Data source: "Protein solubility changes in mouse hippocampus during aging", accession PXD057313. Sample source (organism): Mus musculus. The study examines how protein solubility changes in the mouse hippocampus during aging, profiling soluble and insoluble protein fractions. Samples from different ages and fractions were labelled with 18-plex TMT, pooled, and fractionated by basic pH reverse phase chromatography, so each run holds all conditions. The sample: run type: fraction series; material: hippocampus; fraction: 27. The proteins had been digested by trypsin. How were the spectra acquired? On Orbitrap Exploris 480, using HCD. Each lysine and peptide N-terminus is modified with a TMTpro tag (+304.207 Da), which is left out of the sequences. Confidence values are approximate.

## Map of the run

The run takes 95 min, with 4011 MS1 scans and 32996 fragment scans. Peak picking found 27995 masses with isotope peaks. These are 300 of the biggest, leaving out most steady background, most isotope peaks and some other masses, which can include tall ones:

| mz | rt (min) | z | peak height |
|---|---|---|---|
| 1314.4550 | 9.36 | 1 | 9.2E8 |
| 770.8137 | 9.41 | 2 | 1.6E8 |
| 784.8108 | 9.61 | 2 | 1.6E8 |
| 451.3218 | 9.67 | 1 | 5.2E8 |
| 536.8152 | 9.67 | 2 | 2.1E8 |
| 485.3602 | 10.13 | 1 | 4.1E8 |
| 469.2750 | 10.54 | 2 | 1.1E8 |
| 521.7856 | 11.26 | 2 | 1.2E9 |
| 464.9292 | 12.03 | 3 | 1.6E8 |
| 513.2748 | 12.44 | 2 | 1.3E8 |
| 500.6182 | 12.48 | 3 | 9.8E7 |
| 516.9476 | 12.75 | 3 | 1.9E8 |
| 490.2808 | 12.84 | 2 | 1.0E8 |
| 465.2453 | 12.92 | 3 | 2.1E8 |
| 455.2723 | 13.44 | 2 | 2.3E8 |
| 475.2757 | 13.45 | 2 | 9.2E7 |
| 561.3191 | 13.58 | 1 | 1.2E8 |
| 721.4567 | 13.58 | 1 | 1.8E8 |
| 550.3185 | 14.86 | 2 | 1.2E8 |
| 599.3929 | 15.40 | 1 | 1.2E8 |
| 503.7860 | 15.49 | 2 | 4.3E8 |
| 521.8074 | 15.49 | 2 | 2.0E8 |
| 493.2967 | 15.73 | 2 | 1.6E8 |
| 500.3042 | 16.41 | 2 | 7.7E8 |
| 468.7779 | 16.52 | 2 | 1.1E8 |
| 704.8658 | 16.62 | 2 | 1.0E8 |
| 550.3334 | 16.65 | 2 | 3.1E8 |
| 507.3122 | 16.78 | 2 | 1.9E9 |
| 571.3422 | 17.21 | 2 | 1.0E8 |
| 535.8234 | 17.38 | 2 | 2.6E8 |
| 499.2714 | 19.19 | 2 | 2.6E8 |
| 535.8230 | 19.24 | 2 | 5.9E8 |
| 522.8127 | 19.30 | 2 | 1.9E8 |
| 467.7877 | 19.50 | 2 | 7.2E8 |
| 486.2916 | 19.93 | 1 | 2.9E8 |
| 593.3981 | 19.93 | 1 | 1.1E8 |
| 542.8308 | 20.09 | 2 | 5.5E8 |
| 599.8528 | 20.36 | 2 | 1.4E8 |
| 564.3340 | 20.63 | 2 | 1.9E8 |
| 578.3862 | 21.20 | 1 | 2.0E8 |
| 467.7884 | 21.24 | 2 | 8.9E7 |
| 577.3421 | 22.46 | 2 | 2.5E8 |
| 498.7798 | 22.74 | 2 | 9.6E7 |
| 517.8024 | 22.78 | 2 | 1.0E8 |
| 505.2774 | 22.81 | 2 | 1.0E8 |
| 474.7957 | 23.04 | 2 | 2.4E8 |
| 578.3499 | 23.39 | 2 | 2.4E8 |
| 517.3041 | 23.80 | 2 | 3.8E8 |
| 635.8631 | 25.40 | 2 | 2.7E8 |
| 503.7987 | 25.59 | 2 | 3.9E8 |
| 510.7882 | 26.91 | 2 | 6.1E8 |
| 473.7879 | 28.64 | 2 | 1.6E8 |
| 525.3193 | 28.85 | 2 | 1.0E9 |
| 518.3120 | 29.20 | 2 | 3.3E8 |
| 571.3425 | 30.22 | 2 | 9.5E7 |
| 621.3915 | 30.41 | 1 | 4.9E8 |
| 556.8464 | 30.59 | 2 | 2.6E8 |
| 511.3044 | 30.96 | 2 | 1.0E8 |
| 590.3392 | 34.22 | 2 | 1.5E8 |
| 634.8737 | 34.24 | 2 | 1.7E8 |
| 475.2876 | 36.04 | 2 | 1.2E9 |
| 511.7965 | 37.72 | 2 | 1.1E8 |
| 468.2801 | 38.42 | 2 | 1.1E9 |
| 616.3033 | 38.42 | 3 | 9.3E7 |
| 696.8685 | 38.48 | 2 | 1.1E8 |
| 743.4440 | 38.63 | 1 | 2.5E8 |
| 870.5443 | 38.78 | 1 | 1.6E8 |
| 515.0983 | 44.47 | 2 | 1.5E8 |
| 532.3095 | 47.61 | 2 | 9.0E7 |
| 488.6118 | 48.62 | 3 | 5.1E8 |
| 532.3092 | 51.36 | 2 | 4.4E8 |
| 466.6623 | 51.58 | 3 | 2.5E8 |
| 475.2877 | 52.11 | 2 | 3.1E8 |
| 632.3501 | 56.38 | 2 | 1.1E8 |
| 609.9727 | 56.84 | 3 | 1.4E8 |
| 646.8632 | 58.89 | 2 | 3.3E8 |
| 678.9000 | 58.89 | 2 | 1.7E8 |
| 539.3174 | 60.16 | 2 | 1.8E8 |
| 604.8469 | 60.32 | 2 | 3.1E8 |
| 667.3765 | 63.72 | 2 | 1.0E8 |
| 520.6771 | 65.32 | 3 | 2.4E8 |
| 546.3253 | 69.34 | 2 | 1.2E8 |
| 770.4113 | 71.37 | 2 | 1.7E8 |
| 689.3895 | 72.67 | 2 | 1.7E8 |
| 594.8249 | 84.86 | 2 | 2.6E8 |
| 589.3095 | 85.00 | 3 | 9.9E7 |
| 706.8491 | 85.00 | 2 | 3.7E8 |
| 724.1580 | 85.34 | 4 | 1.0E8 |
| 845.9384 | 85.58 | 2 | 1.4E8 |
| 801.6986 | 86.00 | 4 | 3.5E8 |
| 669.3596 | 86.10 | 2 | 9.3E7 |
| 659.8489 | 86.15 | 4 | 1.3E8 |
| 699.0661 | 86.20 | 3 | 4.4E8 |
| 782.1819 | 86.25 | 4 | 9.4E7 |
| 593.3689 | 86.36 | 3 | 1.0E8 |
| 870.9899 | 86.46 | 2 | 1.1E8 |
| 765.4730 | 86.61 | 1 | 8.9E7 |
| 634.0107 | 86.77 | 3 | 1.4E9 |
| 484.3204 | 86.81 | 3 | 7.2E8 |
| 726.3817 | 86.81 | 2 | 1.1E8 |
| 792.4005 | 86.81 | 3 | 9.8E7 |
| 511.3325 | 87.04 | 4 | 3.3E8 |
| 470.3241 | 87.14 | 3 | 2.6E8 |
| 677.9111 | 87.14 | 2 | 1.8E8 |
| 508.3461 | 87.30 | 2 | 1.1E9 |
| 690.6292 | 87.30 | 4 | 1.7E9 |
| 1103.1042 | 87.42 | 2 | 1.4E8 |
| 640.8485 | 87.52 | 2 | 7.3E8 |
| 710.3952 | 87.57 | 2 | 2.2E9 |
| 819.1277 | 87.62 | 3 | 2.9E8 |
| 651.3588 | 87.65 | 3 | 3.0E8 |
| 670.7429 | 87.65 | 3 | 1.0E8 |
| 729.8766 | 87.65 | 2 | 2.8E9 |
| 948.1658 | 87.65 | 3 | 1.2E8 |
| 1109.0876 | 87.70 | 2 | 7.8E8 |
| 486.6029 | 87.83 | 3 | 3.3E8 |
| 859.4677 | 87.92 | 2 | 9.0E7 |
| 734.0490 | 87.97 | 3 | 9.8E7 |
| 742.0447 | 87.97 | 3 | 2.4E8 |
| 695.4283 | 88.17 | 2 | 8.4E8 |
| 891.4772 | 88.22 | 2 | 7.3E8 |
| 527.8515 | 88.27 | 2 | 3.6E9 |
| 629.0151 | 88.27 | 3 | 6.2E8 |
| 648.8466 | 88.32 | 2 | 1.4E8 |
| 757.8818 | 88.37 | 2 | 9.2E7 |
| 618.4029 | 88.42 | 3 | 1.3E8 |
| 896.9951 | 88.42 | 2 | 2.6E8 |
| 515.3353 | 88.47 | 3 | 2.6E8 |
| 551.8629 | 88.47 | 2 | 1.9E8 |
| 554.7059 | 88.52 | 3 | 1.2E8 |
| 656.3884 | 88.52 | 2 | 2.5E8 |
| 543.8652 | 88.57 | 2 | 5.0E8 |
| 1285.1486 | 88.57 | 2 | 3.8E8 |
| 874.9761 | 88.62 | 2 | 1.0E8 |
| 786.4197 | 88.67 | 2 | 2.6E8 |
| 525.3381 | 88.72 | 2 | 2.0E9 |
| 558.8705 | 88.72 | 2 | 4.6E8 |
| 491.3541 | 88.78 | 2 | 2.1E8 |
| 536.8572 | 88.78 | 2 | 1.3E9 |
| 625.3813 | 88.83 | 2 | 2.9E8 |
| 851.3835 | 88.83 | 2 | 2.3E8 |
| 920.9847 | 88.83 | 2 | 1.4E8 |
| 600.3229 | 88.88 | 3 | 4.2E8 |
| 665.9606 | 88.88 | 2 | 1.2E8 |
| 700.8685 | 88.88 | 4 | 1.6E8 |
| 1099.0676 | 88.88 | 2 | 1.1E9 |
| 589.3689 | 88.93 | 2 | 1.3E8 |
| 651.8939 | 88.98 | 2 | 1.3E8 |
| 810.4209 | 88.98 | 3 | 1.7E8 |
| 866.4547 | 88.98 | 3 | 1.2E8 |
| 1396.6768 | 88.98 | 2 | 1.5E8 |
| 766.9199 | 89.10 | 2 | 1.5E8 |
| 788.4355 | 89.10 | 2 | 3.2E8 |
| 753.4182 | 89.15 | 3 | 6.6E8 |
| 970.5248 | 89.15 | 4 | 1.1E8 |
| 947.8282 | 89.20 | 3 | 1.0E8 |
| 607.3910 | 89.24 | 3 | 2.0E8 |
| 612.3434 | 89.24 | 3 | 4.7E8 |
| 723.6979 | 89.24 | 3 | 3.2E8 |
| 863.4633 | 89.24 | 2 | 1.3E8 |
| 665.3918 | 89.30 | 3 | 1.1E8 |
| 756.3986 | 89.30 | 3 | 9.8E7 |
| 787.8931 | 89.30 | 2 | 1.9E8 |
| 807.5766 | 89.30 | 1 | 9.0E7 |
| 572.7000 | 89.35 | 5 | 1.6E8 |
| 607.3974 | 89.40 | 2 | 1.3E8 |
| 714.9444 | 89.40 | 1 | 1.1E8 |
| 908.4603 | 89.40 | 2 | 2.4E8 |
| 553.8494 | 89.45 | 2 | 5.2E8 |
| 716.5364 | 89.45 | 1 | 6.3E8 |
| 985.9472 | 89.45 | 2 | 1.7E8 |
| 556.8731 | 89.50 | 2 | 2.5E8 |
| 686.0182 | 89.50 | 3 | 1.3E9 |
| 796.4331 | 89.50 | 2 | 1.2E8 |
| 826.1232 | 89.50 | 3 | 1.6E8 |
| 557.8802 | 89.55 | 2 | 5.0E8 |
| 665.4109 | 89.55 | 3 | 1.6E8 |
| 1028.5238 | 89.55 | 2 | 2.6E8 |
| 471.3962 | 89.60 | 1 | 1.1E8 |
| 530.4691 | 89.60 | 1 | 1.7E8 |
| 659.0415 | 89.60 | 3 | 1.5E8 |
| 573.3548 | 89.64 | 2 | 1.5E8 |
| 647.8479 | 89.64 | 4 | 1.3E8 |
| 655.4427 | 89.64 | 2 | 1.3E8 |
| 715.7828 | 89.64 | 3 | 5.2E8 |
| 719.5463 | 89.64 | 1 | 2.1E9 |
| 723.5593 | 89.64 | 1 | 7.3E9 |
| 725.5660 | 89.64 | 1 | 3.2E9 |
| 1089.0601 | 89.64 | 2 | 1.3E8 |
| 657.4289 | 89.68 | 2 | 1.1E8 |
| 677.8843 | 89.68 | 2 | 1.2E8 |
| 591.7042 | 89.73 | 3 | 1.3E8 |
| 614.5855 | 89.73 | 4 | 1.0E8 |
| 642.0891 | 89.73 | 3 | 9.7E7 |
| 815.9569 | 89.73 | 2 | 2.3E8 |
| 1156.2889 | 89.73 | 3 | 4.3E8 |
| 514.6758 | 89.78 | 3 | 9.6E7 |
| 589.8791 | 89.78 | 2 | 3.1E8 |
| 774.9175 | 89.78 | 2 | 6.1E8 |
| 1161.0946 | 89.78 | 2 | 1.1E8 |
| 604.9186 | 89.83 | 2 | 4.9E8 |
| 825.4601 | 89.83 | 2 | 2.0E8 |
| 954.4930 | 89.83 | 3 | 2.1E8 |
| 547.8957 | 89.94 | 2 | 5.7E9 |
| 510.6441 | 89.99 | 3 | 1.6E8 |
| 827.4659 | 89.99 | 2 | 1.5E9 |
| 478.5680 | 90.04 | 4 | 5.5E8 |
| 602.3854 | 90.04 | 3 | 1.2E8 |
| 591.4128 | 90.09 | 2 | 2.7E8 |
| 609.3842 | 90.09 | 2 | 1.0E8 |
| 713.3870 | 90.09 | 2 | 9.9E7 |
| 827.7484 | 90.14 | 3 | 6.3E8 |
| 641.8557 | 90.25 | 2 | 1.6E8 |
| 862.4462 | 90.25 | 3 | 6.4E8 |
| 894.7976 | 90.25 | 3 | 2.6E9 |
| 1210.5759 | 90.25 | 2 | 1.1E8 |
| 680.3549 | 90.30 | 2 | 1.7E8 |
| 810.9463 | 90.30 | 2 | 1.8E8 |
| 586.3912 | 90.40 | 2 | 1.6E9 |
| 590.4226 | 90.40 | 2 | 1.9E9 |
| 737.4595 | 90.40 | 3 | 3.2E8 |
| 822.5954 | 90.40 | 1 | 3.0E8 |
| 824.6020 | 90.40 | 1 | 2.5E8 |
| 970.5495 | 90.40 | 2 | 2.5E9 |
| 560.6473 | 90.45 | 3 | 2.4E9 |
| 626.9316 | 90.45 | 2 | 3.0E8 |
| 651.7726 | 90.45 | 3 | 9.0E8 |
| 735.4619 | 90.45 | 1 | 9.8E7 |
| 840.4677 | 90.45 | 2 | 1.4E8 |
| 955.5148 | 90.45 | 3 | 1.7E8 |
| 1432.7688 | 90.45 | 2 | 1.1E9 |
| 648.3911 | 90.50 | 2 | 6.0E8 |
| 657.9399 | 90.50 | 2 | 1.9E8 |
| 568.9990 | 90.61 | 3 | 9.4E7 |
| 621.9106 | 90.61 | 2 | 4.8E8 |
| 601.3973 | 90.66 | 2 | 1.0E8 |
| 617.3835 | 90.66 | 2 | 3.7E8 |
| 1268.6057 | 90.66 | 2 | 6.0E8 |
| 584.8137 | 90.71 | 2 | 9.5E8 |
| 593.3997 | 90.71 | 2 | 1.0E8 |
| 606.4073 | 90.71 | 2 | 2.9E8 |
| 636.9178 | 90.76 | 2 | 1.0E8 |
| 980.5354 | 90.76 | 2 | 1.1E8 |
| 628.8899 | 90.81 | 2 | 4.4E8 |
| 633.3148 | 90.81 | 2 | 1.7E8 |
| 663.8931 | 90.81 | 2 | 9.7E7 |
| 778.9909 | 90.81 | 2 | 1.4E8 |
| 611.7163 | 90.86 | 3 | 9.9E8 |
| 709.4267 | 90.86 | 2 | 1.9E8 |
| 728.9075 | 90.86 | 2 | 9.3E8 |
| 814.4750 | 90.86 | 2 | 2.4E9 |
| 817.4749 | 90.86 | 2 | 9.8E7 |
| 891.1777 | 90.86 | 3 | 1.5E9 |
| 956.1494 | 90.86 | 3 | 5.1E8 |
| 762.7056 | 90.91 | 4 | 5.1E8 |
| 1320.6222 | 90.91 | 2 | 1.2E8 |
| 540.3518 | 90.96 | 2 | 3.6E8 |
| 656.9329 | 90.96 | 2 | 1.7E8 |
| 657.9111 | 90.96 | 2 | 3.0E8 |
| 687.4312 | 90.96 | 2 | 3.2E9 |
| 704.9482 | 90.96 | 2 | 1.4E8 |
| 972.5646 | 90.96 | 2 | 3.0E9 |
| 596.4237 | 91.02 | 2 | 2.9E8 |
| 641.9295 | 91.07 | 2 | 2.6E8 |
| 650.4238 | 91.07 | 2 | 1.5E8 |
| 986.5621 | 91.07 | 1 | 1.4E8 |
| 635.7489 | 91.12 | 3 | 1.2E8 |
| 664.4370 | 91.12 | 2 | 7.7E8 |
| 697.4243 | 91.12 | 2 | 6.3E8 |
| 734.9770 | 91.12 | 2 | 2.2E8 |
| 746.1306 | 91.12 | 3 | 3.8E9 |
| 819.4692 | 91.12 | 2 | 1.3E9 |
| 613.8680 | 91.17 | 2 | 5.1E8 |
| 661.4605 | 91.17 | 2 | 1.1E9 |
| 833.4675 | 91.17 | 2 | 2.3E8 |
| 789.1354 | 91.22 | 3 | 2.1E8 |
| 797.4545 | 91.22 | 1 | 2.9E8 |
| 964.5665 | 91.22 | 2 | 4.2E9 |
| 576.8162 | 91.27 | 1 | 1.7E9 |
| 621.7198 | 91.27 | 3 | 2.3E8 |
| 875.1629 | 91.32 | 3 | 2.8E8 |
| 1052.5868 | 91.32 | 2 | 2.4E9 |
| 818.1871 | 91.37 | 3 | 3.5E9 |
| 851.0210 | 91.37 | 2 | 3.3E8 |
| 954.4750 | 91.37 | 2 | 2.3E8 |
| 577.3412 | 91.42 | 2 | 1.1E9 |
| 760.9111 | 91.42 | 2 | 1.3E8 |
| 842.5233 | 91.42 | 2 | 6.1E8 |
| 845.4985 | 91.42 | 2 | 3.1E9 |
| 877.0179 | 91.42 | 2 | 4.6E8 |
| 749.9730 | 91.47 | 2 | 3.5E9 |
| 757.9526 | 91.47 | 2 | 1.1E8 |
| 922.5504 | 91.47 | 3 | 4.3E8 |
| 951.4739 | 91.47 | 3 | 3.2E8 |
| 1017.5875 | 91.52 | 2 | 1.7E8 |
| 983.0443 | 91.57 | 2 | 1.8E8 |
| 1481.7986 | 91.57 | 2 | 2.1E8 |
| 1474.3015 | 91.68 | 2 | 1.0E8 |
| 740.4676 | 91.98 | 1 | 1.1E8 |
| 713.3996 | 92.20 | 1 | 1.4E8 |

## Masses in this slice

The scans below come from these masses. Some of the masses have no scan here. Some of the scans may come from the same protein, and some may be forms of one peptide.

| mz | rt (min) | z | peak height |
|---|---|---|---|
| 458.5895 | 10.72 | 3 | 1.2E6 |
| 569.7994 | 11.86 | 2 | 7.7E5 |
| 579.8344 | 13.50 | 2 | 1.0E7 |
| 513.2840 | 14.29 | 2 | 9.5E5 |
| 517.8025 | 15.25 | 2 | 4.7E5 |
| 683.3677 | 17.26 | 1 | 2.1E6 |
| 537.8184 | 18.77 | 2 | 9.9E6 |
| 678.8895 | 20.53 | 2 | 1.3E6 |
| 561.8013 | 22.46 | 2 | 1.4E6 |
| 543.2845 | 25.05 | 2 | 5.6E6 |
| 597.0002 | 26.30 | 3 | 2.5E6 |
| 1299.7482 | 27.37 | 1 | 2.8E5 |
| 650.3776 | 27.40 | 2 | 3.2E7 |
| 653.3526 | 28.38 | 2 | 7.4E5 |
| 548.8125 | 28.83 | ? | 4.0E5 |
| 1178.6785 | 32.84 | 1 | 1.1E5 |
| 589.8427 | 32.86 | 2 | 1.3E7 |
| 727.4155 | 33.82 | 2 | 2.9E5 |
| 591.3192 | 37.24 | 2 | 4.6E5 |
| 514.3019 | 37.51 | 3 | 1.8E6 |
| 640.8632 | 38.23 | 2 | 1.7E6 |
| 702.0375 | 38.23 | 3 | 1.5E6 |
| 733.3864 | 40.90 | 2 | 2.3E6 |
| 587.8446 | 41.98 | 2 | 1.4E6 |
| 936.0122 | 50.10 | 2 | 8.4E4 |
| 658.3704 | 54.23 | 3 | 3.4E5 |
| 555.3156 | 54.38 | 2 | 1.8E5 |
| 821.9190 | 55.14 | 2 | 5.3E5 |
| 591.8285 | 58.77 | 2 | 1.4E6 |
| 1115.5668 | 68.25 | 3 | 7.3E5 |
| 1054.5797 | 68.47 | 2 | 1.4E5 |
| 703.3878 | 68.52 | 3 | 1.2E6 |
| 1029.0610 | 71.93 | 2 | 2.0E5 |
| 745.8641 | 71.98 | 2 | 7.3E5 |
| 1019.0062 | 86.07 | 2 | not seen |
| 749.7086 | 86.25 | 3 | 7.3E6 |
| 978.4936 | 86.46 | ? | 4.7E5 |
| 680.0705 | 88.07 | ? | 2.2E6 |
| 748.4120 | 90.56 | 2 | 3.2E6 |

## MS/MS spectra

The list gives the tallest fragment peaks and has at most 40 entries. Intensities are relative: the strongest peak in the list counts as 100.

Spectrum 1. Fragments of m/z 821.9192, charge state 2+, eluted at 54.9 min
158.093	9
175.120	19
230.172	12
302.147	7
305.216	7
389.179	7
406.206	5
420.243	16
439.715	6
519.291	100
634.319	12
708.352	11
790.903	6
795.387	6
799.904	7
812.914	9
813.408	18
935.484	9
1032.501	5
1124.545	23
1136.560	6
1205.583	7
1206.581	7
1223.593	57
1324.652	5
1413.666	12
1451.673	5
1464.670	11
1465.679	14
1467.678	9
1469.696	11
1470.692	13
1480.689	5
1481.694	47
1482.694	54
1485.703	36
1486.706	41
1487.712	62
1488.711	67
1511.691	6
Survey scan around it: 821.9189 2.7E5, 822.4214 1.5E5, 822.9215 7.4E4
Suggested sequence: DSSNSTLDLSGSR
Probability correct: 0.99
What each peak is: y1-NH3 (158.093), y1 (175.120), y3-NH3 (302.147), tag ion (305.216), y4-NH3 (389.179), y4 (406.206), b1 (420.243), y5 (519.291), y6 (634.319), b4 (708.352), b5 (795.387), p-H2O++ (812.914), p-NH3++ (813.408), y9 (935.484), y10-NH3 (1032.501), b8 (1124.545), y11 (1136.560), y12-H2O (1205.583), y12-H2O isotope (1206.581), y12 (1223.593), b10 (1324.652)

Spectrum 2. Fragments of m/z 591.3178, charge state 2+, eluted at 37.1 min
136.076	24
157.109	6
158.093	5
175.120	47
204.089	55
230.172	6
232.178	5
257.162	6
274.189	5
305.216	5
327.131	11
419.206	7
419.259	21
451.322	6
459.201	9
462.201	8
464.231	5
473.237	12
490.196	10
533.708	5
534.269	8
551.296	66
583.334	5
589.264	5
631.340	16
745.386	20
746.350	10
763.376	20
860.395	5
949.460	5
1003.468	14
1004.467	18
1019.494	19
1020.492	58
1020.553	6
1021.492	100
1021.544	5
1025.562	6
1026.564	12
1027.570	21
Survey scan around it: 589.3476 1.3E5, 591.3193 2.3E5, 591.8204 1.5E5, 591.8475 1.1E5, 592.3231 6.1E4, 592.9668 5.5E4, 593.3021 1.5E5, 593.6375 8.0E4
Suggested sequence: NPDNYVR
Probability correct: 0.99
What each peak is: imm(Y) (136.076), y1-H2O (157.109), y1-NH3 (158.093), y1 (175.120), y2-NH3 (257.162), y2 (274.189), tag ion (305.216), PDN internal (327.131), b1 (419.259), PDNY internal (490.196), y4-NH3 (534.269), y4 (551.296), PDNYV internal (589.264), b3 (631.340), b4 (745.386), y6-NH3 (746.350), y6 (763.376)

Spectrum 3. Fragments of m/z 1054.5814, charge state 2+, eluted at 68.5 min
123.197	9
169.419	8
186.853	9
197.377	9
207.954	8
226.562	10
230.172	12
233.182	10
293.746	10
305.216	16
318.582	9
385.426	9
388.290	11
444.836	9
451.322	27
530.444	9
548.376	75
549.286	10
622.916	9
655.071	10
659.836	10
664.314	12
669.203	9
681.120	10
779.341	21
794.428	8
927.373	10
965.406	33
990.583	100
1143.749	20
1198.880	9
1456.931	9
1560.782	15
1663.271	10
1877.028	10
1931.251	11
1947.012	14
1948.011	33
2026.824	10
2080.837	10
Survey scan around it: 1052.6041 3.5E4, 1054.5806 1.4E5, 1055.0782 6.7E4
Suggested sequence: DEDDADYKPK
Probability correct: 0.99
What each peak is: tag ion (305.216), y1 (451.322), y2 (548.376), b2 (549.286), b3 (664.314), b4 (779.341), b6 (965.406), y4 (1143.749), b8 (1560.782)

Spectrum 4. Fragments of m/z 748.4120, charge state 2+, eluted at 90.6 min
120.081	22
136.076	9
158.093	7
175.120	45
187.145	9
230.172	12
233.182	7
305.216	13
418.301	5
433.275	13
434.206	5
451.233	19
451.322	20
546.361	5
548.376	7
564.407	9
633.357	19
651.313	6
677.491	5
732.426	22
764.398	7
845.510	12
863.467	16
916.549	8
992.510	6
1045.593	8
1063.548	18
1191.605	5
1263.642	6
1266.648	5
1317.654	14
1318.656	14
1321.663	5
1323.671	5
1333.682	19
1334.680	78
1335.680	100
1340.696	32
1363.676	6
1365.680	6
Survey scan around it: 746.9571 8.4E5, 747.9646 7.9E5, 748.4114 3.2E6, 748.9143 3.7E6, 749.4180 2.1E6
Suggested sequence: QAEVLAEFER
Probability correct: 0.99
What each peak is: imm(F) (120.081), y1-NH3 (158.093), y1 (175.120), tag ion (305.216), b1 (433.275), y3-NH3 (434.206), y3 (451.233), b3 (633.357), y5 (651.313), b4 (732.426), y6 (764.398), b5 (845.510), y7 (863.467), b6 (916.549), y8 (992.510), b7 (1045.593), y9 (1063.548)

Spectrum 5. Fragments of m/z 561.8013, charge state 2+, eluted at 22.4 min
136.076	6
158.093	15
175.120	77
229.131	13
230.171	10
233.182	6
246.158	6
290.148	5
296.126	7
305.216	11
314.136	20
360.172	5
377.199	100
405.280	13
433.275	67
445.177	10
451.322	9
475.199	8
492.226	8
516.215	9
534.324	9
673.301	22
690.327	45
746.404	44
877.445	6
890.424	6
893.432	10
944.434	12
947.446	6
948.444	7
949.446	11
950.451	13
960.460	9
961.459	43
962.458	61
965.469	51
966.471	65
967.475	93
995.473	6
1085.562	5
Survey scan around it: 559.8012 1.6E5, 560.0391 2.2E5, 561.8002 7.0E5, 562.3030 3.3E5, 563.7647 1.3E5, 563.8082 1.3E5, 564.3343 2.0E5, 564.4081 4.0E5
Suggested sequence: QPTDMAR
Probability correct: 0.99
What each peak is: y1-NH3 (158.093), y1 (175.120), y2-NH3 (229.131), y2 (246.158), PTD-H2O internal (296.126), tag ion (305.216), PTD internal (314.136), y3-NH3 (360.172), y3 (377.199), a1 (405.280), b1 (433.275), PTDM internal (445.177), y4-NH3 (475.199), y4 (492.226), PTDMA internal (516.215), y6-NH3 (673.301), y6 (690.327), b4 (746.404), b5 (877.445)

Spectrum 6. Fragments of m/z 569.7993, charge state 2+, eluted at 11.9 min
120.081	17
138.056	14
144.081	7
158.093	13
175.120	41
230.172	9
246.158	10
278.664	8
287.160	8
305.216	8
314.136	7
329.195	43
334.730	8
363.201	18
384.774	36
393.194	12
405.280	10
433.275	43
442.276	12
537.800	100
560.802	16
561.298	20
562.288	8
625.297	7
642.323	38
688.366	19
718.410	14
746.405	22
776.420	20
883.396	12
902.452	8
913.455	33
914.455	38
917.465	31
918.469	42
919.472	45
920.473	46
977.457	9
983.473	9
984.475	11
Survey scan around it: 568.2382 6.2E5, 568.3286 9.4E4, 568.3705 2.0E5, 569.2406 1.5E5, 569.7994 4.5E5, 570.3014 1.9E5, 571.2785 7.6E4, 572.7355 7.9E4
Relative to scan 5, this peptide measures about 16.00 Da heavier. Shared peaks include that scan's b1, b4, y1 and y2. Moved by the same mass: scan 5's y3 to 393.194.
Suggested sequence: QPTDM[Oxidation]AR
Probability correct: 0.99
What each peak is: y1-NH3 (158.093), y1 (175.120), y2 (246.158), tag ion (305.216), y3-CH4SO (329.195), y3 (393.194), a1 (405.280), b1 (433.275), p-CH4SO++ (537.800), y6-CH4SO (642.323), a4 (718.410), b4 (746.405)

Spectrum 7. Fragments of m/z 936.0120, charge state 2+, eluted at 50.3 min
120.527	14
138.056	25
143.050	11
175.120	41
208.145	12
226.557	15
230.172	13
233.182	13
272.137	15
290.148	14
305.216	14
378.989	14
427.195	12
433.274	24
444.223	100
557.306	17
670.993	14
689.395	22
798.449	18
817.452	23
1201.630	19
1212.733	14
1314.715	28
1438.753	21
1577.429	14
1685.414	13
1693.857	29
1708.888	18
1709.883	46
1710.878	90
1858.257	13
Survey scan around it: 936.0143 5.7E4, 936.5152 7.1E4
Suggested sequence: QQQQQQQILPGDR
Probability correct: 0.99
What each peak is: y1 (175.120), y2-H2O (272.137), y2 (290.148), tag ion (305.216), y4-NH3 (427.195), b1 (433.274), y4 (444.223), y5 (557.306), b3 (689.395), y7 (798.449), b4 (817.452), b7 (1201.630), b8 (1314.715), y12 (1438.753)

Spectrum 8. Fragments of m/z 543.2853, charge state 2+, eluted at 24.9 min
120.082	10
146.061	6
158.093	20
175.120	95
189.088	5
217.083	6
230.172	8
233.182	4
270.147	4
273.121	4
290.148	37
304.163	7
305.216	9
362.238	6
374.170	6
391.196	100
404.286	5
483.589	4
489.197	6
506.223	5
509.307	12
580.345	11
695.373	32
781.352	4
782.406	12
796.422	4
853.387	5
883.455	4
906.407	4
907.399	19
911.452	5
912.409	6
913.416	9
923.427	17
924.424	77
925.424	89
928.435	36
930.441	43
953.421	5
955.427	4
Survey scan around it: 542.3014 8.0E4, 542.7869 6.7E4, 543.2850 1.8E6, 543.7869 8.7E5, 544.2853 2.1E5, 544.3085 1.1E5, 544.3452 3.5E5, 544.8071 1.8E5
Suggested sequence: GFADSER
Probability correct: 0.99
What each peak is: imm(F) (120.082), y1-NH3 (158.093), y1 (175.120), SE-CO internal (189.088), SE internal (217.083), y2 (304.163), tag ion (305.216), b1 (362.238), y3-NH3 (374.170), y3 (391.196), y4-NH3 (489.197), y4 (506.223), b2 (509.307), b3 (580.345), b4 (695.373), b5 (782.406), a6 (883.455), b6 (911.452)

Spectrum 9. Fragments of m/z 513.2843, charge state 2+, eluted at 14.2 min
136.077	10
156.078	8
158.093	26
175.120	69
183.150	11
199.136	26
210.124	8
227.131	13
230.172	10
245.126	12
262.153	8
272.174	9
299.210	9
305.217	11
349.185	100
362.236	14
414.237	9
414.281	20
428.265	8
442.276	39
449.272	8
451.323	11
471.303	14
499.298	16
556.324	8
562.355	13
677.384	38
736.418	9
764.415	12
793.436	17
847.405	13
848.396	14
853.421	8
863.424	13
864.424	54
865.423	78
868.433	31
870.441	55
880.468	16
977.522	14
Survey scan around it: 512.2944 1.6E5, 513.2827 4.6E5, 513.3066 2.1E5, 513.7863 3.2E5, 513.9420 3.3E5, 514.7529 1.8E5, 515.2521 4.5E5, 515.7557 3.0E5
Suggested sequence: GSLDSSR
Probability correct: 0.99
What each peak is: y1-NH3 (158.093), y1 (175.120), y2-NH3 (245.126), y2 (262.153), tag ion (305.217), y3 (349.185), b1 (362.236), b2 (449.272), b3 (562.355), b4 (677.384), a5 (736.418), b5 (764.415)

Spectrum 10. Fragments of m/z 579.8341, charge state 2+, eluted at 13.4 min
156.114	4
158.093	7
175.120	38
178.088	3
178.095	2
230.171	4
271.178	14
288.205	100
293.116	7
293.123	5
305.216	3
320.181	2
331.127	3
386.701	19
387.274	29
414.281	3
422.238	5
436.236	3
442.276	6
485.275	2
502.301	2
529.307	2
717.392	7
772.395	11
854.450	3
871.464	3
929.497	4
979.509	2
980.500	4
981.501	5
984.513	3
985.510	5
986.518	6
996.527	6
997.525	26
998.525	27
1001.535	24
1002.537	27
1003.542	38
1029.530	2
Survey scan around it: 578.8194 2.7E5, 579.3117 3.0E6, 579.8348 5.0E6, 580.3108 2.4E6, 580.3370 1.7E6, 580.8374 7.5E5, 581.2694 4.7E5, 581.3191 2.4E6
Suggested sequence: HSQDVLR
Probability correct: 0.99
What each peak is: y1-NH3 (158.093), y1 (175.120), y2-NH3 (271.178), y2 (288.205), tag ion (305.216), SQD internal (331.127), b4++ (386.701), y3 (387.274), a1 (414.281), b5++ (436.236), b1 (442.276), y4-NH3 (485.275), y4 (502.301), b2 (529.307), y6 (717.392), b4 (772.395), b5 (871.464)

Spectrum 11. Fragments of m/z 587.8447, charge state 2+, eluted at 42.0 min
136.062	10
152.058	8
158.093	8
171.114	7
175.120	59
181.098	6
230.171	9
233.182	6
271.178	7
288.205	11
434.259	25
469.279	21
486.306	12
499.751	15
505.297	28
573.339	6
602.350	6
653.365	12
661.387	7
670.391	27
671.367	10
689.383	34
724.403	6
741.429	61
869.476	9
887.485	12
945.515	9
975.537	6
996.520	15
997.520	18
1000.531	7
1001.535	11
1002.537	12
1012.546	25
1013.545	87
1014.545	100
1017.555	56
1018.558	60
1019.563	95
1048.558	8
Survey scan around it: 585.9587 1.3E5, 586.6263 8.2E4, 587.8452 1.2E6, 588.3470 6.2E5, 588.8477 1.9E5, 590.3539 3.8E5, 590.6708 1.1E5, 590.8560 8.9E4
Suggested sequence: EAPSPTLR
Probability correct: 0.99
What each peak is: y1-NH3 (158.093), y1 (175.120), y2-NH3 (271.178), y2 (288.205), b1 (434.259), y4-NH3 (469.279), y4 (486.306), b2 (505.297), y5 (573.339), b3 (602.350), y6-NH3 (653.365), a4 (661.387), y6 (670.391), b4-H2O (671.367), b4 (689.383), y7-NH3 (724.403), y7 (741.429), b6-H2O (869.476), b6 (887.485)

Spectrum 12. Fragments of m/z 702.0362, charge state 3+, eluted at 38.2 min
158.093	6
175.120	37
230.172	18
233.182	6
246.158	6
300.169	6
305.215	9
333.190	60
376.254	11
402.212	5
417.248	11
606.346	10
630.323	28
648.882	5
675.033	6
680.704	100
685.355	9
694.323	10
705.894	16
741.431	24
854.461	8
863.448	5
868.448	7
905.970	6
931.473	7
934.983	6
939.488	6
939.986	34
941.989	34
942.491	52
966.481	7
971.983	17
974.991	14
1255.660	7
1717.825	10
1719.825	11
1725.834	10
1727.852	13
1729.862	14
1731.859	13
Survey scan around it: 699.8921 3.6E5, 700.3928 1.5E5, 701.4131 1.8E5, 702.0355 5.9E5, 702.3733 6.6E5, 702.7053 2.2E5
Suggested sequence: ATEQEKDVM[Oxidation]DSAR
Probability correct: 0.99
What each peak is: y1-NH3 (158.093), y1 (175.120), y2 (246.158), tag ion (305.215), y3 (333.190), b1 (376.254), b3 (606.346), y6-CH4SO (630.323), p-CH4SO+++ (680.704), y6 (694.323), b7++ (705.894), b5 (863.448)

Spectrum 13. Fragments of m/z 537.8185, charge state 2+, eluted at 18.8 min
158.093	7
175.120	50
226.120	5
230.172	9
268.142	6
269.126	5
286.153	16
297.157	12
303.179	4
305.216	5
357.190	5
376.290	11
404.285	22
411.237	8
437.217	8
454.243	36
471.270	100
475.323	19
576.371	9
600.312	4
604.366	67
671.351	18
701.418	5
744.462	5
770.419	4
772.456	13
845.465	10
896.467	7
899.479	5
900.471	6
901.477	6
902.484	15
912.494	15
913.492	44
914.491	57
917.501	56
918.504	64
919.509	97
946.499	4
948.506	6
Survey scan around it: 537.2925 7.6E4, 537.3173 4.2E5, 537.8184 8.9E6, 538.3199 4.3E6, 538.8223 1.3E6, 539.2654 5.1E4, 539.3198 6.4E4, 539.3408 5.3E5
Suggested sequence: VAEPAQR
Probability correct: 0.99
What each peak is: y1-NH3 (158.093), y1 (175.120), y2-NH3 (286.153), PAQ internal (297.157), y2 (303.179), tag ion (305.216), y3-NH3 (357.190), a1 (376.290), b1 (404.285), y4-NH3 (454.243), y4 (471.270), b2 (475.323), a3 (576.371), y5 (600.312), b3 (604.366), y6 (671.351), b4 (701.418), a5 (744.462), b5 (772.456)

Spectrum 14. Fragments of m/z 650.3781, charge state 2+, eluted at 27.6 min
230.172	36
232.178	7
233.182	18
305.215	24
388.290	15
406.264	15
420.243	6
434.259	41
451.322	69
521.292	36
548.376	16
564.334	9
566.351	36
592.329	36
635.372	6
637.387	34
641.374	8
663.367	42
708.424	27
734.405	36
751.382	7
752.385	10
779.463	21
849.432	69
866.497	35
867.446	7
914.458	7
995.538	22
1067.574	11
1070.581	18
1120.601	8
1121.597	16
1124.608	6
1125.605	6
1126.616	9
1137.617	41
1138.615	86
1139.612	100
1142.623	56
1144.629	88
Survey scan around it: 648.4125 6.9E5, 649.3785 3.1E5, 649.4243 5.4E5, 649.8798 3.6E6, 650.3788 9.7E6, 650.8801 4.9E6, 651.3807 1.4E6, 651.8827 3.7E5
Suggested sequence: ESAAADK
Probability correct: 0.99
What each peak is: tag ion (305.215), a1 (406.264), b1 (434.259), y1 (451.322), b2 (521.292), a3 (564.334), y2 (566.351), b3 (592.329), a4 (635.372), y3 (637.387), p-H2O++ (641.374), b4 (663.367), y4 (708.424), b5 (734.405), y5 (779.463), b6 (849.432), y6 (866.497)

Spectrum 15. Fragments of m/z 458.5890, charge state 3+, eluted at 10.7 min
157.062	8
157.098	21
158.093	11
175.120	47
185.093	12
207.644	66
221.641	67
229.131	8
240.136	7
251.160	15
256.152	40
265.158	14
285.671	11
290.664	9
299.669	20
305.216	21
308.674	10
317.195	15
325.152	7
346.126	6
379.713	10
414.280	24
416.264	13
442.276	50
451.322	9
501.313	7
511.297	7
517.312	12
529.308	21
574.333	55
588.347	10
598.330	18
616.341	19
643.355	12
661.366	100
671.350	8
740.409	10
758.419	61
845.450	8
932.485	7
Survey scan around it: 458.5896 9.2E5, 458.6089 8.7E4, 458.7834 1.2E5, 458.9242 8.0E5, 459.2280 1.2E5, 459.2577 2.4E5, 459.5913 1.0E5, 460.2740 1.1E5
Suggested sequence: HSSPSGTVAAR
Probability correct: 0.99
What each peak is: SP-CO internal (157.098), y1-NH3 (158.093), y1 (175.120), SP internal (185.093), b1++ (221.641), y2-NH3 (229.131), b2-H2O++ (256.152), b2++ (265.158), b3-H2O++ (299.669), tag ion (305.216), b3++ (308.674), y3 (317.195), y8++ (379.713), a1 (414.280), y4 (416.264), b1 (442.276), a2 (501.313), b2-H2O (511.297), y5 (517.312), b2 (529.308), y6 (574.333), a3 (588.347), b3-H2O (598.330), b3 (616.341), y7-H2O (643.355), y7 (661.366), y8-H2O (740.409), y8 (758.419), y9 (845.450), y10 (932.485)

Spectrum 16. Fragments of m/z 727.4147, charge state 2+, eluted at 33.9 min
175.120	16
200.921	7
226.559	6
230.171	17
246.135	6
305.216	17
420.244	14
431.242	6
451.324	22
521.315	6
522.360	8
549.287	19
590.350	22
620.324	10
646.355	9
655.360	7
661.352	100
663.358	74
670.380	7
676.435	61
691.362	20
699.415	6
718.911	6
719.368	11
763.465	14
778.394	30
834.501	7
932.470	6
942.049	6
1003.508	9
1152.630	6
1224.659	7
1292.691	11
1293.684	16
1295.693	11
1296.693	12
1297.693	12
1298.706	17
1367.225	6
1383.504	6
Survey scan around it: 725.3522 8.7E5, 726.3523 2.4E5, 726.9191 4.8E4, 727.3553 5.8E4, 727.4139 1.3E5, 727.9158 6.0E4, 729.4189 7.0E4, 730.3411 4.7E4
Suggested sequence: DEAASPGAK
Probability correct: 0.99
What each peak is: tag ion (305.216), b1 (420.244), y1 (451.324), y2 (522.360), b2 (549.287), b3 (620.324), y4 (676.435), b4 (691.362), y5 (763.465), b5 (778.394), y6 (834.501), b7 (932.470), b8 (1003.508)

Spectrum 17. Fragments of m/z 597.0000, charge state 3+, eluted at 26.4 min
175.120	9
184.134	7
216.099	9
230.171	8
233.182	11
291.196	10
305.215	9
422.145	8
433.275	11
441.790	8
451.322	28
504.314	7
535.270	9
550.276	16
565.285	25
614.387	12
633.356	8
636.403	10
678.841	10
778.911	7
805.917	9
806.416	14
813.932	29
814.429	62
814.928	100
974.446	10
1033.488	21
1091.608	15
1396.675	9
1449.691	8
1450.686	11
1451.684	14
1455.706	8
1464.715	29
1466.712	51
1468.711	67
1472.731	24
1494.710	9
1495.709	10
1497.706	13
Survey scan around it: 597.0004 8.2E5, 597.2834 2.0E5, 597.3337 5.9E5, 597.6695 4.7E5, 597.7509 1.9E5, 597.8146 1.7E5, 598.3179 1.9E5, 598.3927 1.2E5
Suggested sequence: QAEREQEYK
Probability correct: 0.90
What each peak is: tag ion (305.215), b1 (433.275), y1 (451.322), b2 (504.314), y2 (614.387), b3 (633.356)

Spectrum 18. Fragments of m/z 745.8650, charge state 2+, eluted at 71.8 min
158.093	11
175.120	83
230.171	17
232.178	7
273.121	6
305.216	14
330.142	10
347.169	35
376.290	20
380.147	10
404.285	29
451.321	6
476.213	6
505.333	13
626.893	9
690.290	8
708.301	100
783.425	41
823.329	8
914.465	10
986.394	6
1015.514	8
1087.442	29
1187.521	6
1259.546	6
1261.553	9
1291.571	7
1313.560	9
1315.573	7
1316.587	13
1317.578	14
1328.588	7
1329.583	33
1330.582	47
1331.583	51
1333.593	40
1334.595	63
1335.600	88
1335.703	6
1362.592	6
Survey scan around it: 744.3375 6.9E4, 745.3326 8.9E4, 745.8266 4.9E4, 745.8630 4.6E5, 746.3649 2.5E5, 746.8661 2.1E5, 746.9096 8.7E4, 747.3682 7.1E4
Suggested sequence: VTYDMTEGDR
Probability correct: 0.99
What each peak is: y1-NH3 (158.093), y1 (175.120), y2-NH3 (273.121), tag ion (305.216), y3-NH3 (330.142), y3 (347.169), a1 (376.290), TYD internal (380.147), b1 (404.285), y4 (476.213), b2 (505.333), y6-H2O (690.290), y6 (708.301), b4 (783.425), y7 (823.329), b5 (914.465), y8 (986.394), b6 (1015.514), y9 (1087.442)

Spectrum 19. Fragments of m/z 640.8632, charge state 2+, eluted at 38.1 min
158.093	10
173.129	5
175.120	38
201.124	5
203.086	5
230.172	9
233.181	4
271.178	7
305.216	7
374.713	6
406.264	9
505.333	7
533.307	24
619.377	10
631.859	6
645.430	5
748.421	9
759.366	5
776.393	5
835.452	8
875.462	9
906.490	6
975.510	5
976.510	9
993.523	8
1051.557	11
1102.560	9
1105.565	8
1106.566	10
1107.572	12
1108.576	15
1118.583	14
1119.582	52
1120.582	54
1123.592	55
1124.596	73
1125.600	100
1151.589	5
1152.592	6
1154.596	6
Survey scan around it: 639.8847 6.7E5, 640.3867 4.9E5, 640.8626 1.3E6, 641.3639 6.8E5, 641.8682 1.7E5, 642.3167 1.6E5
Suggested sequence: TVNESASLR
Probability correct: 0.99
What each peak is: y1-NH3 (158.093), y1 (175.120), y2-NH3 (271.178), tag ion (305.216), b1 (406.264), b2 (505.333), y5 (533.307), b3 (619.377), p-H2O++ (631.859), b4 (748.421), y7-NH3 (759.366), y7 (776.393), b5 (835.452), y8 (875.462), b6 (906.490), b7-H2O (975.510), b7 (993.523)

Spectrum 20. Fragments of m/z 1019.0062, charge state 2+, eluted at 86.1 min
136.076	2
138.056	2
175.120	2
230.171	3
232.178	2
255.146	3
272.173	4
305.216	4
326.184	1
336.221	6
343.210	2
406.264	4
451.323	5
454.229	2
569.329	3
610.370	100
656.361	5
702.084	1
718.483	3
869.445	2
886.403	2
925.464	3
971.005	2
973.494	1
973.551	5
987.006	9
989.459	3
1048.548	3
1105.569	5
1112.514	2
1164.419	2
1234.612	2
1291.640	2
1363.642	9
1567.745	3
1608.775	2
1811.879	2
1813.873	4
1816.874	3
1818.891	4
Suggested sequence: TYSM[Oxidation]EGPPEDPGIAPR
Probability correct: 0.99
What each peak is: imm(Y) (136.076), y1 (175.120), y2-NH3 (255.146), y2 (272.173), tag ion (305.216), y3-NH3 (326.184), y3 (343.210), b1 (406.264), b2 (569.329), y6 (610.370), b3 (656.361), b6-CH4SO (925.464), p-CH4SO++ (987.006), b6 (989.459), y10 (1048.548), y11 (1105.569), y12 (1234.612), y13-H2O (1363.642), y15-CH4SO (1567.745)

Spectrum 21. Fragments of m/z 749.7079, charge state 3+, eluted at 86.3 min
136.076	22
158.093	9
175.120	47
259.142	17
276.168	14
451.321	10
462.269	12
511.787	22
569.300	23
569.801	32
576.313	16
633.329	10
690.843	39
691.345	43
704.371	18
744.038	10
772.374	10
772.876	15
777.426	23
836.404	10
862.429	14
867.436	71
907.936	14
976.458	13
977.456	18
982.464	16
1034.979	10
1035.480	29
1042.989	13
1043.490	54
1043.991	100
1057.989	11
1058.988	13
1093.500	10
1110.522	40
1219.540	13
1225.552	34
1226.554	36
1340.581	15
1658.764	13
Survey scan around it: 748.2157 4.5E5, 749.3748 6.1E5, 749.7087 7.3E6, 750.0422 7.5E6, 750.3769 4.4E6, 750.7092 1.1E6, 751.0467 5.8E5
Suggested sequence: ERFGIDDQDYQNSVTR
Probability correct: 0.99
What each peak is: imm(Y) (136.076), y1-NH3 (158.093), y1 (175.120), y2-NH3 (259.142), y2 (276.168), y4 (462.269), b6++ (511.787), b7++ (569.300), b7++ isotope (569.801), y5 (576.313), b8++ (633.329), b9++ (690.843), b9++ isotope (691.345), y6 (704.371), p-NH3+++ (744.038), b10++ (772.374), b10++ isotope (772.876), b4-NH3 (777.426), b11++ (836.404), y7 (867.436), y8 (982.464), y9-NH3 (1093.500), y9 (1110.522), y10 (1225.552), y10 isotope (1226.554), y11 (1340.581)

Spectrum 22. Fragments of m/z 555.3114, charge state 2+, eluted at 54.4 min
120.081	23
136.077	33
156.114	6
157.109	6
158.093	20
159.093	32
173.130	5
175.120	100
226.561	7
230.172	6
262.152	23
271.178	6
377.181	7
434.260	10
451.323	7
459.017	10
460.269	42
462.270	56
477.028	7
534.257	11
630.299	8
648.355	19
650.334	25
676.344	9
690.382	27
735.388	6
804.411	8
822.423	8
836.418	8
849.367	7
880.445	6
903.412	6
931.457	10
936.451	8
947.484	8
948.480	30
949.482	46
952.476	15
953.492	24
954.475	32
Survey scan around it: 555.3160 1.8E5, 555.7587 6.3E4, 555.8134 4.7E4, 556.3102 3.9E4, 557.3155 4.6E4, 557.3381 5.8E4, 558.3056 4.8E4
Suggested sequence: DLDSSLR
Probability correct: 0.85
What each peak is: y1-H2O (157.109), y1-NH3 (158.093), y1 (175.120), y2-NH3 (271.178), y4 (462.270), b3 (648.355), y6 (690.382), b4 (735.388), b5-H2O (804.411), b5 (822.423)

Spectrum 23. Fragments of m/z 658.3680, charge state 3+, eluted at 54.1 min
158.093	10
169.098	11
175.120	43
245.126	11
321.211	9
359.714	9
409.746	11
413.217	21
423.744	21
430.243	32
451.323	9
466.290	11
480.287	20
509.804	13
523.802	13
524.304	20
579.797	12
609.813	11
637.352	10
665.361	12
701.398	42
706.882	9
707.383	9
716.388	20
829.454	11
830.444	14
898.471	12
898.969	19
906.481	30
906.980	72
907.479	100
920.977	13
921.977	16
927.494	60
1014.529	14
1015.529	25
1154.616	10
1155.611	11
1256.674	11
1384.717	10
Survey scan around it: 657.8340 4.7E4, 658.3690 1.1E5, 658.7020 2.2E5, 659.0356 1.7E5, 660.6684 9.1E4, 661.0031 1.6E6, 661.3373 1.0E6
Suggested sequence: RQEQLSPEGTLPASR
Probability correct: 0.99
What each peak is: y1-NH3 (158.093), PA internal (169.098), y1 (175.120), y2-NH3 (245.126), b3++ (359.714), y4-NH3 (413.217), b4++ (423.744), y4 (430.243), b5++ (480.287), b6++ (523.802), b9++ (665.361), y7 (701.398), b10-H2O++ (706.882), b10-H2O++ isotope (707.383), b4-NH3 (829.454), y8 (830.444), y9 (927.494), y10 (1014.529), y13 (1384.717)

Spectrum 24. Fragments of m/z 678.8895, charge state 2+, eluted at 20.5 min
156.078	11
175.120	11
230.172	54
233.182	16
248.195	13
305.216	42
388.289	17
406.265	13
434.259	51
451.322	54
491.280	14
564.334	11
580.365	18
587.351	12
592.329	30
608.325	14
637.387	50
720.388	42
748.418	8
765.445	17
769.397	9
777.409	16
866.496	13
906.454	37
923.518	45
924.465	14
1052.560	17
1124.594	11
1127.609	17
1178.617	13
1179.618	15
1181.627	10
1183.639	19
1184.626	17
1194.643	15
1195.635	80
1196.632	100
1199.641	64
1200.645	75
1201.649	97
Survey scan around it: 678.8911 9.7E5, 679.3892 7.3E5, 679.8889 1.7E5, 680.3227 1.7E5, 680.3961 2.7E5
Suggested sequence: EGTQGEK
Probability correct: 0.99
What each peak is: tag ion (305.216), a1 (406.265), b1 (434.259), y1 (451.322), b2 (491.280), a3 (564.334), y2 (580.365), b3 (592.329), y3 (637.387), b4 (720.388), y4-NH3 (748.418), y4 (765.445), b5 (777.409), y5 (866.496), b6 (906.454), y6 (923.518)

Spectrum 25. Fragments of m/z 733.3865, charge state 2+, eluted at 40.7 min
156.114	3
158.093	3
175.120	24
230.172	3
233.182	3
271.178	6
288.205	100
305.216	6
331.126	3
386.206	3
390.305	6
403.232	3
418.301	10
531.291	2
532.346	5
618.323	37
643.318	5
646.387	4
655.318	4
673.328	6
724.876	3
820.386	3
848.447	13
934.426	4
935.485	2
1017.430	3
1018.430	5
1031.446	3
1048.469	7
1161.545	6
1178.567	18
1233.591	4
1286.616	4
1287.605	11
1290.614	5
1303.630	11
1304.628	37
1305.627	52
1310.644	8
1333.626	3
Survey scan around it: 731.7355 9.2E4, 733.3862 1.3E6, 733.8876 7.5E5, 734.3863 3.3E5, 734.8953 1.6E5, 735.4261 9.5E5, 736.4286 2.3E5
Suggested sequence: LNNSDSQDIR
Probability correct: 0.99
What each peak is: y1-NH3 (158.093), y1 (175.120), y2-NH3 (271.178), y2 (288.205), tag ion (305.216), DSQ internal (331.126), y3-NH3 (386.206), a1 (390.305), y3 (403.232), b1 (418.301), y4 (531.291), b2 (532.346), y5 (618.323), b3 (646.387), p-NH3++ (724.876), y7 (820.386), b5 (848.447), y8 (934.426), b6 (935.485), y9-NH3 (1031.446), y9 (1048.469), b8-NH3 (1161.545), b8 (1178.567)

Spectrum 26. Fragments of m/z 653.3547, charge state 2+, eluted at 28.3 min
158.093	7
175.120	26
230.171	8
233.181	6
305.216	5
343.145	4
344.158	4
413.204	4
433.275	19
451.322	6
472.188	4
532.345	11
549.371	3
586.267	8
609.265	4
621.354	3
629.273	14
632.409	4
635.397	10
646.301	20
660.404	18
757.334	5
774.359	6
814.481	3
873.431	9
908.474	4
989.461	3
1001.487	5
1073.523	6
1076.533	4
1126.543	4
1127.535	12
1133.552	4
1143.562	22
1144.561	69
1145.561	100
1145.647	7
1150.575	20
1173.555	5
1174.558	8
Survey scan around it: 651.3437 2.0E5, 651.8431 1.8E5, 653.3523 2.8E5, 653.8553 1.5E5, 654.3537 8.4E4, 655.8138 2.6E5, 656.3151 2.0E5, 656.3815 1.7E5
Suggested sequence: QVQPGMGER
Probability correct: 0.99
What each peak is: y1-NH3 (158.093), y1 (175.120), tag ion (305.216), PGMG internal (343.145), y3-NH3 (344.158), b1 (433.275), PGMGE internal (472.188), b2 (532.345), y6-NH3 (629.273), a3 (632.409), y6 (646.301), b3 (660.404), y7-NH3 (757.334), y7 (774.359), b5 (814.481), y8 (873.431)

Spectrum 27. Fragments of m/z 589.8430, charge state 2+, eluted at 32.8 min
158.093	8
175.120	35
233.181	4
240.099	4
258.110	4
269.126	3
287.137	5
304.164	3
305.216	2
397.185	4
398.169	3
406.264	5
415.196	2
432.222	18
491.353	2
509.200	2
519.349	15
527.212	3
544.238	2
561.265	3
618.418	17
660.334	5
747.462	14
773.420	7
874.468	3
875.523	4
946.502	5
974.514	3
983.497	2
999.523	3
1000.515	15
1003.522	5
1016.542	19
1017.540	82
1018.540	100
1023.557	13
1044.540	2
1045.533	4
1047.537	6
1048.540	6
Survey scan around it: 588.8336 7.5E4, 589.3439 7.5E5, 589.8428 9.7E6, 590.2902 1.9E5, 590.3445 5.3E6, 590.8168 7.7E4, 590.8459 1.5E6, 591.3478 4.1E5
Suggested sequence: TLVEQER
Probability correct: 0.99
What each peak is: y1-NH3 (158.093), y1 (175.120), y2-NH3 (287.137), y2 (304.164), tag ion (305.216), b1 (406.264), y3-NH3 (415.196), y3 (432.222), a2 (491.353), b2 (519.349), y4-NH3 (544.238), y4 (561.265), b3 (618.418), y5 (660.334), b4 (747.462), y6 (773.420), b5 (875.523)

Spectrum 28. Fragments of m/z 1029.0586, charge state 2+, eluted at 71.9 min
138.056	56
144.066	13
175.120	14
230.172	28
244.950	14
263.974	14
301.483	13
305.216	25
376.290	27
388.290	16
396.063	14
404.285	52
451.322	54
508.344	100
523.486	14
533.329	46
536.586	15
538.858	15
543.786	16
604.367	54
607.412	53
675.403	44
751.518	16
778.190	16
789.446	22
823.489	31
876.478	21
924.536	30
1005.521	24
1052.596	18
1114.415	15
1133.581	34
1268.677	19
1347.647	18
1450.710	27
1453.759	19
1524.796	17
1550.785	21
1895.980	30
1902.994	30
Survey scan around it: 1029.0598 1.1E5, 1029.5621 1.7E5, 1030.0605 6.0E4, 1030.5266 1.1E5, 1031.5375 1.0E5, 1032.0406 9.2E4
Suggested sequence: VEAANSEQTSEVGK
Probability correct: 0.99
What each peak is: tag ion (305.216), a1 (376.290), b1 (404.285), y1 (451.322), y2 (508.344), b2 (533.329), b3 (604.367), y3 (607.412), b4 (675.403), b5 (789.446), y5 (823.489), b6 (876.478), y6 (924.536), b7 (1005.521), y7 (1052.596), b8 (1133.581), y9 (1268.677), b11 (1450.710), y11 (1453.759), y12 (1524.796)

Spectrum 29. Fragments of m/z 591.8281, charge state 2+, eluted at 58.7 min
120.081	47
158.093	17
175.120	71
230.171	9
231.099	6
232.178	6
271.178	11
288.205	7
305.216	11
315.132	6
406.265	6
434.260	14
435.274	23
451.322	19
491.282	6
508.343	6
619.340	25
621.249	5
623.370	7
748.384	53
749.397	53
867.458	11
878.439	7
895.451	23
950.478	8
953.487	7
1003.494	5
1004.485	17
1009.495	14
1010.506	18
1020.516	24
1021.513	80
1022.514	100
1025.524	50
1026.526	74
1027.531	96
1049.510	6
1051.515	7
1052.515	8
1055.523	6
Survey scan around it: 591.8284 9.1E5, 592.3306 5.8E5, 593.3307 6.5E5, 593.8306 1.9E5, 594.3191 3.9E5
Suggested sequence: EGQEFLR
Probability correct: 0.99
What each peak is: imm(F) (120.081), y1-NH3 (158.093), y1 (175.120), y2-NH3 (271.178), y2 (288.205), tag ion (305.216), GQE internal (315.132), a1 (406.265), b1 (434.260), y3 (435.274), b2 (491.282), b3 (619.340), b4 (748.384), y6 (749.397), a5 (867.458), b5 (895.451)

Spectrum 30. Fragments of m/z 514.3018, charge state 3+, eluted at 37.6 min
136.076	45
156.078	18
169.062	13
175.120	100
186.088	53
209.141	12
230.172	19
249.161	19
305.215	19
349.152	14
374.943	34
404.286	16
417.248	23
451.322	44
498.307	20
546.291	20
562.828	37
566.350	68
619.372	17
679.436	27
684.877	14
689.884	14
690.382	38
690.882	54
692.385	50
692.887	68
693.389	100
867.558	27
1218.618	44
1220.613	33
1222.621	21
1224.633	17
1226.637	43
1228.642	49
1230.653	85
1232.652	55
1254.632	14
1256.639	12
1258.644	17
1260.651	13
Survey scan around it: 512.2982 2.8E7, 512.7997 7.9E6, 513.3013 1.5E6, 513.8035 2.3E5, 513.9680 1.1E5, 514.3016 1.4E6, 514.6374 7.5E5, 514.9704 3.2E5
Suggested sequence: EKEELER
Probability correct: 0.75
Alternative assignments: KEEEELR [0.20]
What each peak is (top candidate): y1 (175.120), tag ion (305.215), y3 (417.248), b3++ (498.307), y4 (546.291), b4++ (562.828), b5++ (619.372)

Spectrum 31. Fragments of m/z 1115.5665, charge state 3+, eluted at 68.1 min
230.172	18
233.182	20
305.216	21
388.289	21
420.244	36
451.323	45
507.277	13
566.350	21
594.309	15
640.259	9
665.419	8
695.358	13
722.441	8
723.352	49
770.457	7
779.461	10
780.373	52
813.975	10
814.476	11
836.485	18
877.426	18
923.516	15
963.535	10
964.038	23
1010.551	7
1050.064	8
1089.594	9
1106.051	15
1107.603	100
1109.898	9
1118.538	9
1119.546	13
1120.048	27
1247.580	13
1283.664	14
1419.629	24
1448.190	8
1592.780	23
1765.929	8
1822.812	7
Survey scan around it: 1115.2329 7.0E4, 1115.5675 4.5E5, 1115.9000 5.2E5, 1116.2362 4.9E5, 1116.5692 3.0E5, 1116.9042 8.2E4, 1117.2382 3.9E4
Suggested sequence: DSSEGPPGSEGDGGGQSKPSSGGGVDK
Probability correct: 0.99
What each peak is: tag ion (305.216), b1 (420.244), y1 (451.323), b2 (507.277), y2 (566.350), b3 (594.309), y3 (665.419), a4 (695.358), y4 (722.441), b4 (723.352), y10++ (770.457), y5 (779.461), b5 (780.373), y11++ (813.975), y11++ isotope (814.476), y6 (836.485), b6 (877.426), y7 (923.516), y15++ (963.535), y15++ isotope (964.038), y8 (1010.551), y9-H2O (1089.594), y9 (1107.603), p-NH3+++ (1109.898), b9 (1118.538), b18++ (1119.546), b18++ isotope (1120.048), b10 (1247.580), b12 (1419.629)

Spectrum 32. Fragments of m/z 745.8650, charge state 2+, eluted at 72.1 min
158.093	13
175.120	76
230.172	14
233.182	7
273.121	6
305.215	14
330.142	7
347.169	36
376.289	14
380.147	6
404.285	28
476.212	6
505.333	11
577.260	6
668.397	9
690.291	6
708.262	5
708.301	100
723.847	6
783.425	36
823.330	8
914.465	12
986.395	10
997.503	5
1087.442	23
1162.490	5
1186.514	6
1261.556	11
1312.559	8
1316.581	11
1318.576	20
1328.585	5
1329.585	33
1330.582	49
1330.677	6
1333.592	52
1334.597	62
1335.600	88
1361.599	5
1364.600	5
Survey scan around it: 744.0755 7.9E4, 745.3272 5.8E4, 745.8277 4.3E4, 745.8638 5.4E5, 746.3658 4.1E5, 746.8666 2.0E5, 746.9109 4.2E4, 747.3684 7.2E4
The same precursor as scan 18 and at about the same time. Recurring here: that scan's b5, y1, y3, y4, y6, y7, y8 and y9.
Suggested sequence: VTYDMTEGDR
Probability correct: 0.99
What each peak is: y1-NH3 (158.093), y1 (175.120), y2-NH3 (273.121), tag ion (305.215), y3-NH3 (330.142), y3 (347.169), a1 (376.289), TYD internal (380.147), b1 (404.285), y4 (476.212), b2 (505.333), y5 (577.260), b3 (668.397), y6-H2O (690.291), y6 (708.301), b4 (783.425), y7 (823.330), b5 (914.465), y8 (986.395), b6-H2O (997.503), y9 (1087.442)

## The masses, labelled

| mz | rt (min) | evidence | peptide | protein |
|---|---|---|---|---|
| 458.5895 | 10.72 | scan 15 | HSSPSGTVAAR | Apc |
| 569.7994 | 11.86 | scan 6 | QPTDM[Oxidation]AR | Cadps (or a close relative) |
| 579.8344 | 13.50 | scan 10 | HSQDVLR | Cadps |
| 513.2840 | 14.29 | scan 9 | GSLDSSR | Apc |
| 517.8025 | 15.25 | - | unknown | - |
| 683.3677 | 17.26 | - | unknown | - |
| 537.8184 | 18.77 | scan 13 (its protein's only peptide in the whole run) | VAEPAQR | Cpne6 (rests on one peptide) |
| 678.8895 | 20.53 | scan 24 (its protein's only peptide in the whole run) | EGTQGEK | Slc43a2 (rests on one peptide) |
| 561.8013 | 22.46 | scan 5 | QPTDMAR | Cadps (or a close relative) |
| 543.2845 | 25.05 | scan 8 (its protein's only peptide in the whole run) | GFADSER | Fnbp1l (rests on one peptide) |
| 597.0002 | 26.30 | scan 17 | QAEREQEYK | Mink1 |
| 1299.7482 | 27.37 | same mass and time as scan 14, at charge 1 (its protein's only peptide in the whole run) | ESAAADK | Ndufs3 (rests on one peptide) |
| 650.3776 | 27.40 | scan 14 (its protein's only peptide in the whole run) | ESAAADK | Ndufs3 (rests on one peptide) |
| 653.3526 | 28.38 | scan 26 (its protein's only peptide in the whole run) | QVQPGMGER | Rasgef1a (rests on one peptide) |
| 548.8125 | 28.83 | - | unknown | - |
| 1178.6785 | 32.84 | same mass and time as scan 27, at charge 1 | TLVEQER | Skt |
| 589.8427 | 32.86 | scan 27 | TLVEQER | Skt |
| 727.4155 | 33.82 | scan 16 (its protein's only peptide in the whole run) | DEAASPGAK | Tcf20 (rests on one peptide) |
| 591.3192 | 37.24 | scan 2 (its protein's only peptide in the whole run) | NPDNYVR | Dcaf13 (rests on one peptide) |
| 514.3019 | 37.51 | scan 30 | EKEELER (uncertain) | Cadps (or a close relative), if the peptide is right |
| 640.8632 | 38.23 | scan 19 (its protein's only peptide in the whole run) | TVNESASLR | Insr (rests on one peptide) |
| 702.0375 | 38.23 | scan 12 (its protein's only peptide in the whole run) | ATEQEKDVM[Oxidation]DSAR | Ecpas (rests on one peptide) |
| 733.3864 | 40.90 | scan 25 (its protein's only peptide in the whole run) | LNNSDSQDIR | Trafd1 (rests on one peptide) |
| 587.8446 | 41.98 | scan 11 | EAPSPTLR | Apc |
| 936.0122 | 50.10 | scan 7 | QQQQQQQILPGDR | Mink1 |
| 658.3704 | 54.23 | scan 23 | RQEQLSPEGTLPASR | Skt |
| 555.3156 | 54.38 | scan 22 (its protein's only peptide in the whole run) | DLDSSLR | Lrrc61 (rests on one peptide) |
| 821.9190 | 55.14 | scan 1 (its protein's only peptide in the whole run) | DSSNSTLDLSGSR | Zmynd8 (rests on one peptide) |
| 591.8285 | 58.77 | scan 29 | EGQEFLR | Usp34 |
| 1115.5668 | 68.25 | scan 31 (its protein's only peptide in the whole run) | DSSEGPPGSEGDGGGQSKPSSGGGVDK | Snrk (rests on one peptide) |
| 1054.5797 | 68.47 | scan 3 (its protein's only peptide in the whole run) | DEDDADYKPK | Top1 (rests on one peptide) |
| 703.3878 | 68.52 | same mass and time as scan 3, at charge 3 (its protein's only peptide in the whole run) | DEDDADYKPK | Top1 (rests on one peptide) |
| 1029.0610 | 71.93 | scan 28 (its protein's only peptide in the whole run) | VEAANSEQTSEVGK | Mdm4 (rests on one peptide) |
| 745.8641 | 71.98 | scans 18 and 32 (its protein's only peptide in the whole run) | VTYDMTEGDR | Pcdh19 (rests on one peptide) |
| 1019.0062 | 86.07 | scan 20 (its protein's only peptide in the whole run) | TYSM[Oxidation]EGPPEDPGIAPR | Kifc2 (rests on one peptide) |
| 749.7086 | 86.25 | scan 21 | ERFGIDDQDYQNSVTR | Pip4k2b |
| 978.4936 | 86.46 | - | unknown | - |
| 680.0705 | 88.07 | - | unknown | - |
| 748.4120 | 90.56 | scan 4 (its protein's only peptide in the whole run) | QAEVLAEFER | Prpf4 (rests on one peptide) |

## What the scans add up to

- Scans 5, 6 and 10: 2 peptides of Calcium-dependent secretion activator 1 (Cadps, Q80TJ1). These scans cover residues 135-141 and 1241-1247 of its 1355 residues. 1 of the peptides could also come from a close relative. Scan 30 may belong here too.
- Scans 7 and 17: 2 peptides of Misshapen-like kinase 1 (Mink1, Q9JM52). These scans cover residues 444-452 and 491-503 of its 1308 residues.
- Scans 9, 11 and 15: 3 peptides of Adenomatous polyposis coli protein (Apc, Q61315). These scans cover residues 837-843, 2446-2453 and 2772-2782 of its 2845 residues.
- Scans 23 and 27: 2 peptides of Sickle tail protein (Skt, A2AQ25). These scans cover residues 705-711 and 1642-1656 of its 1946 residues.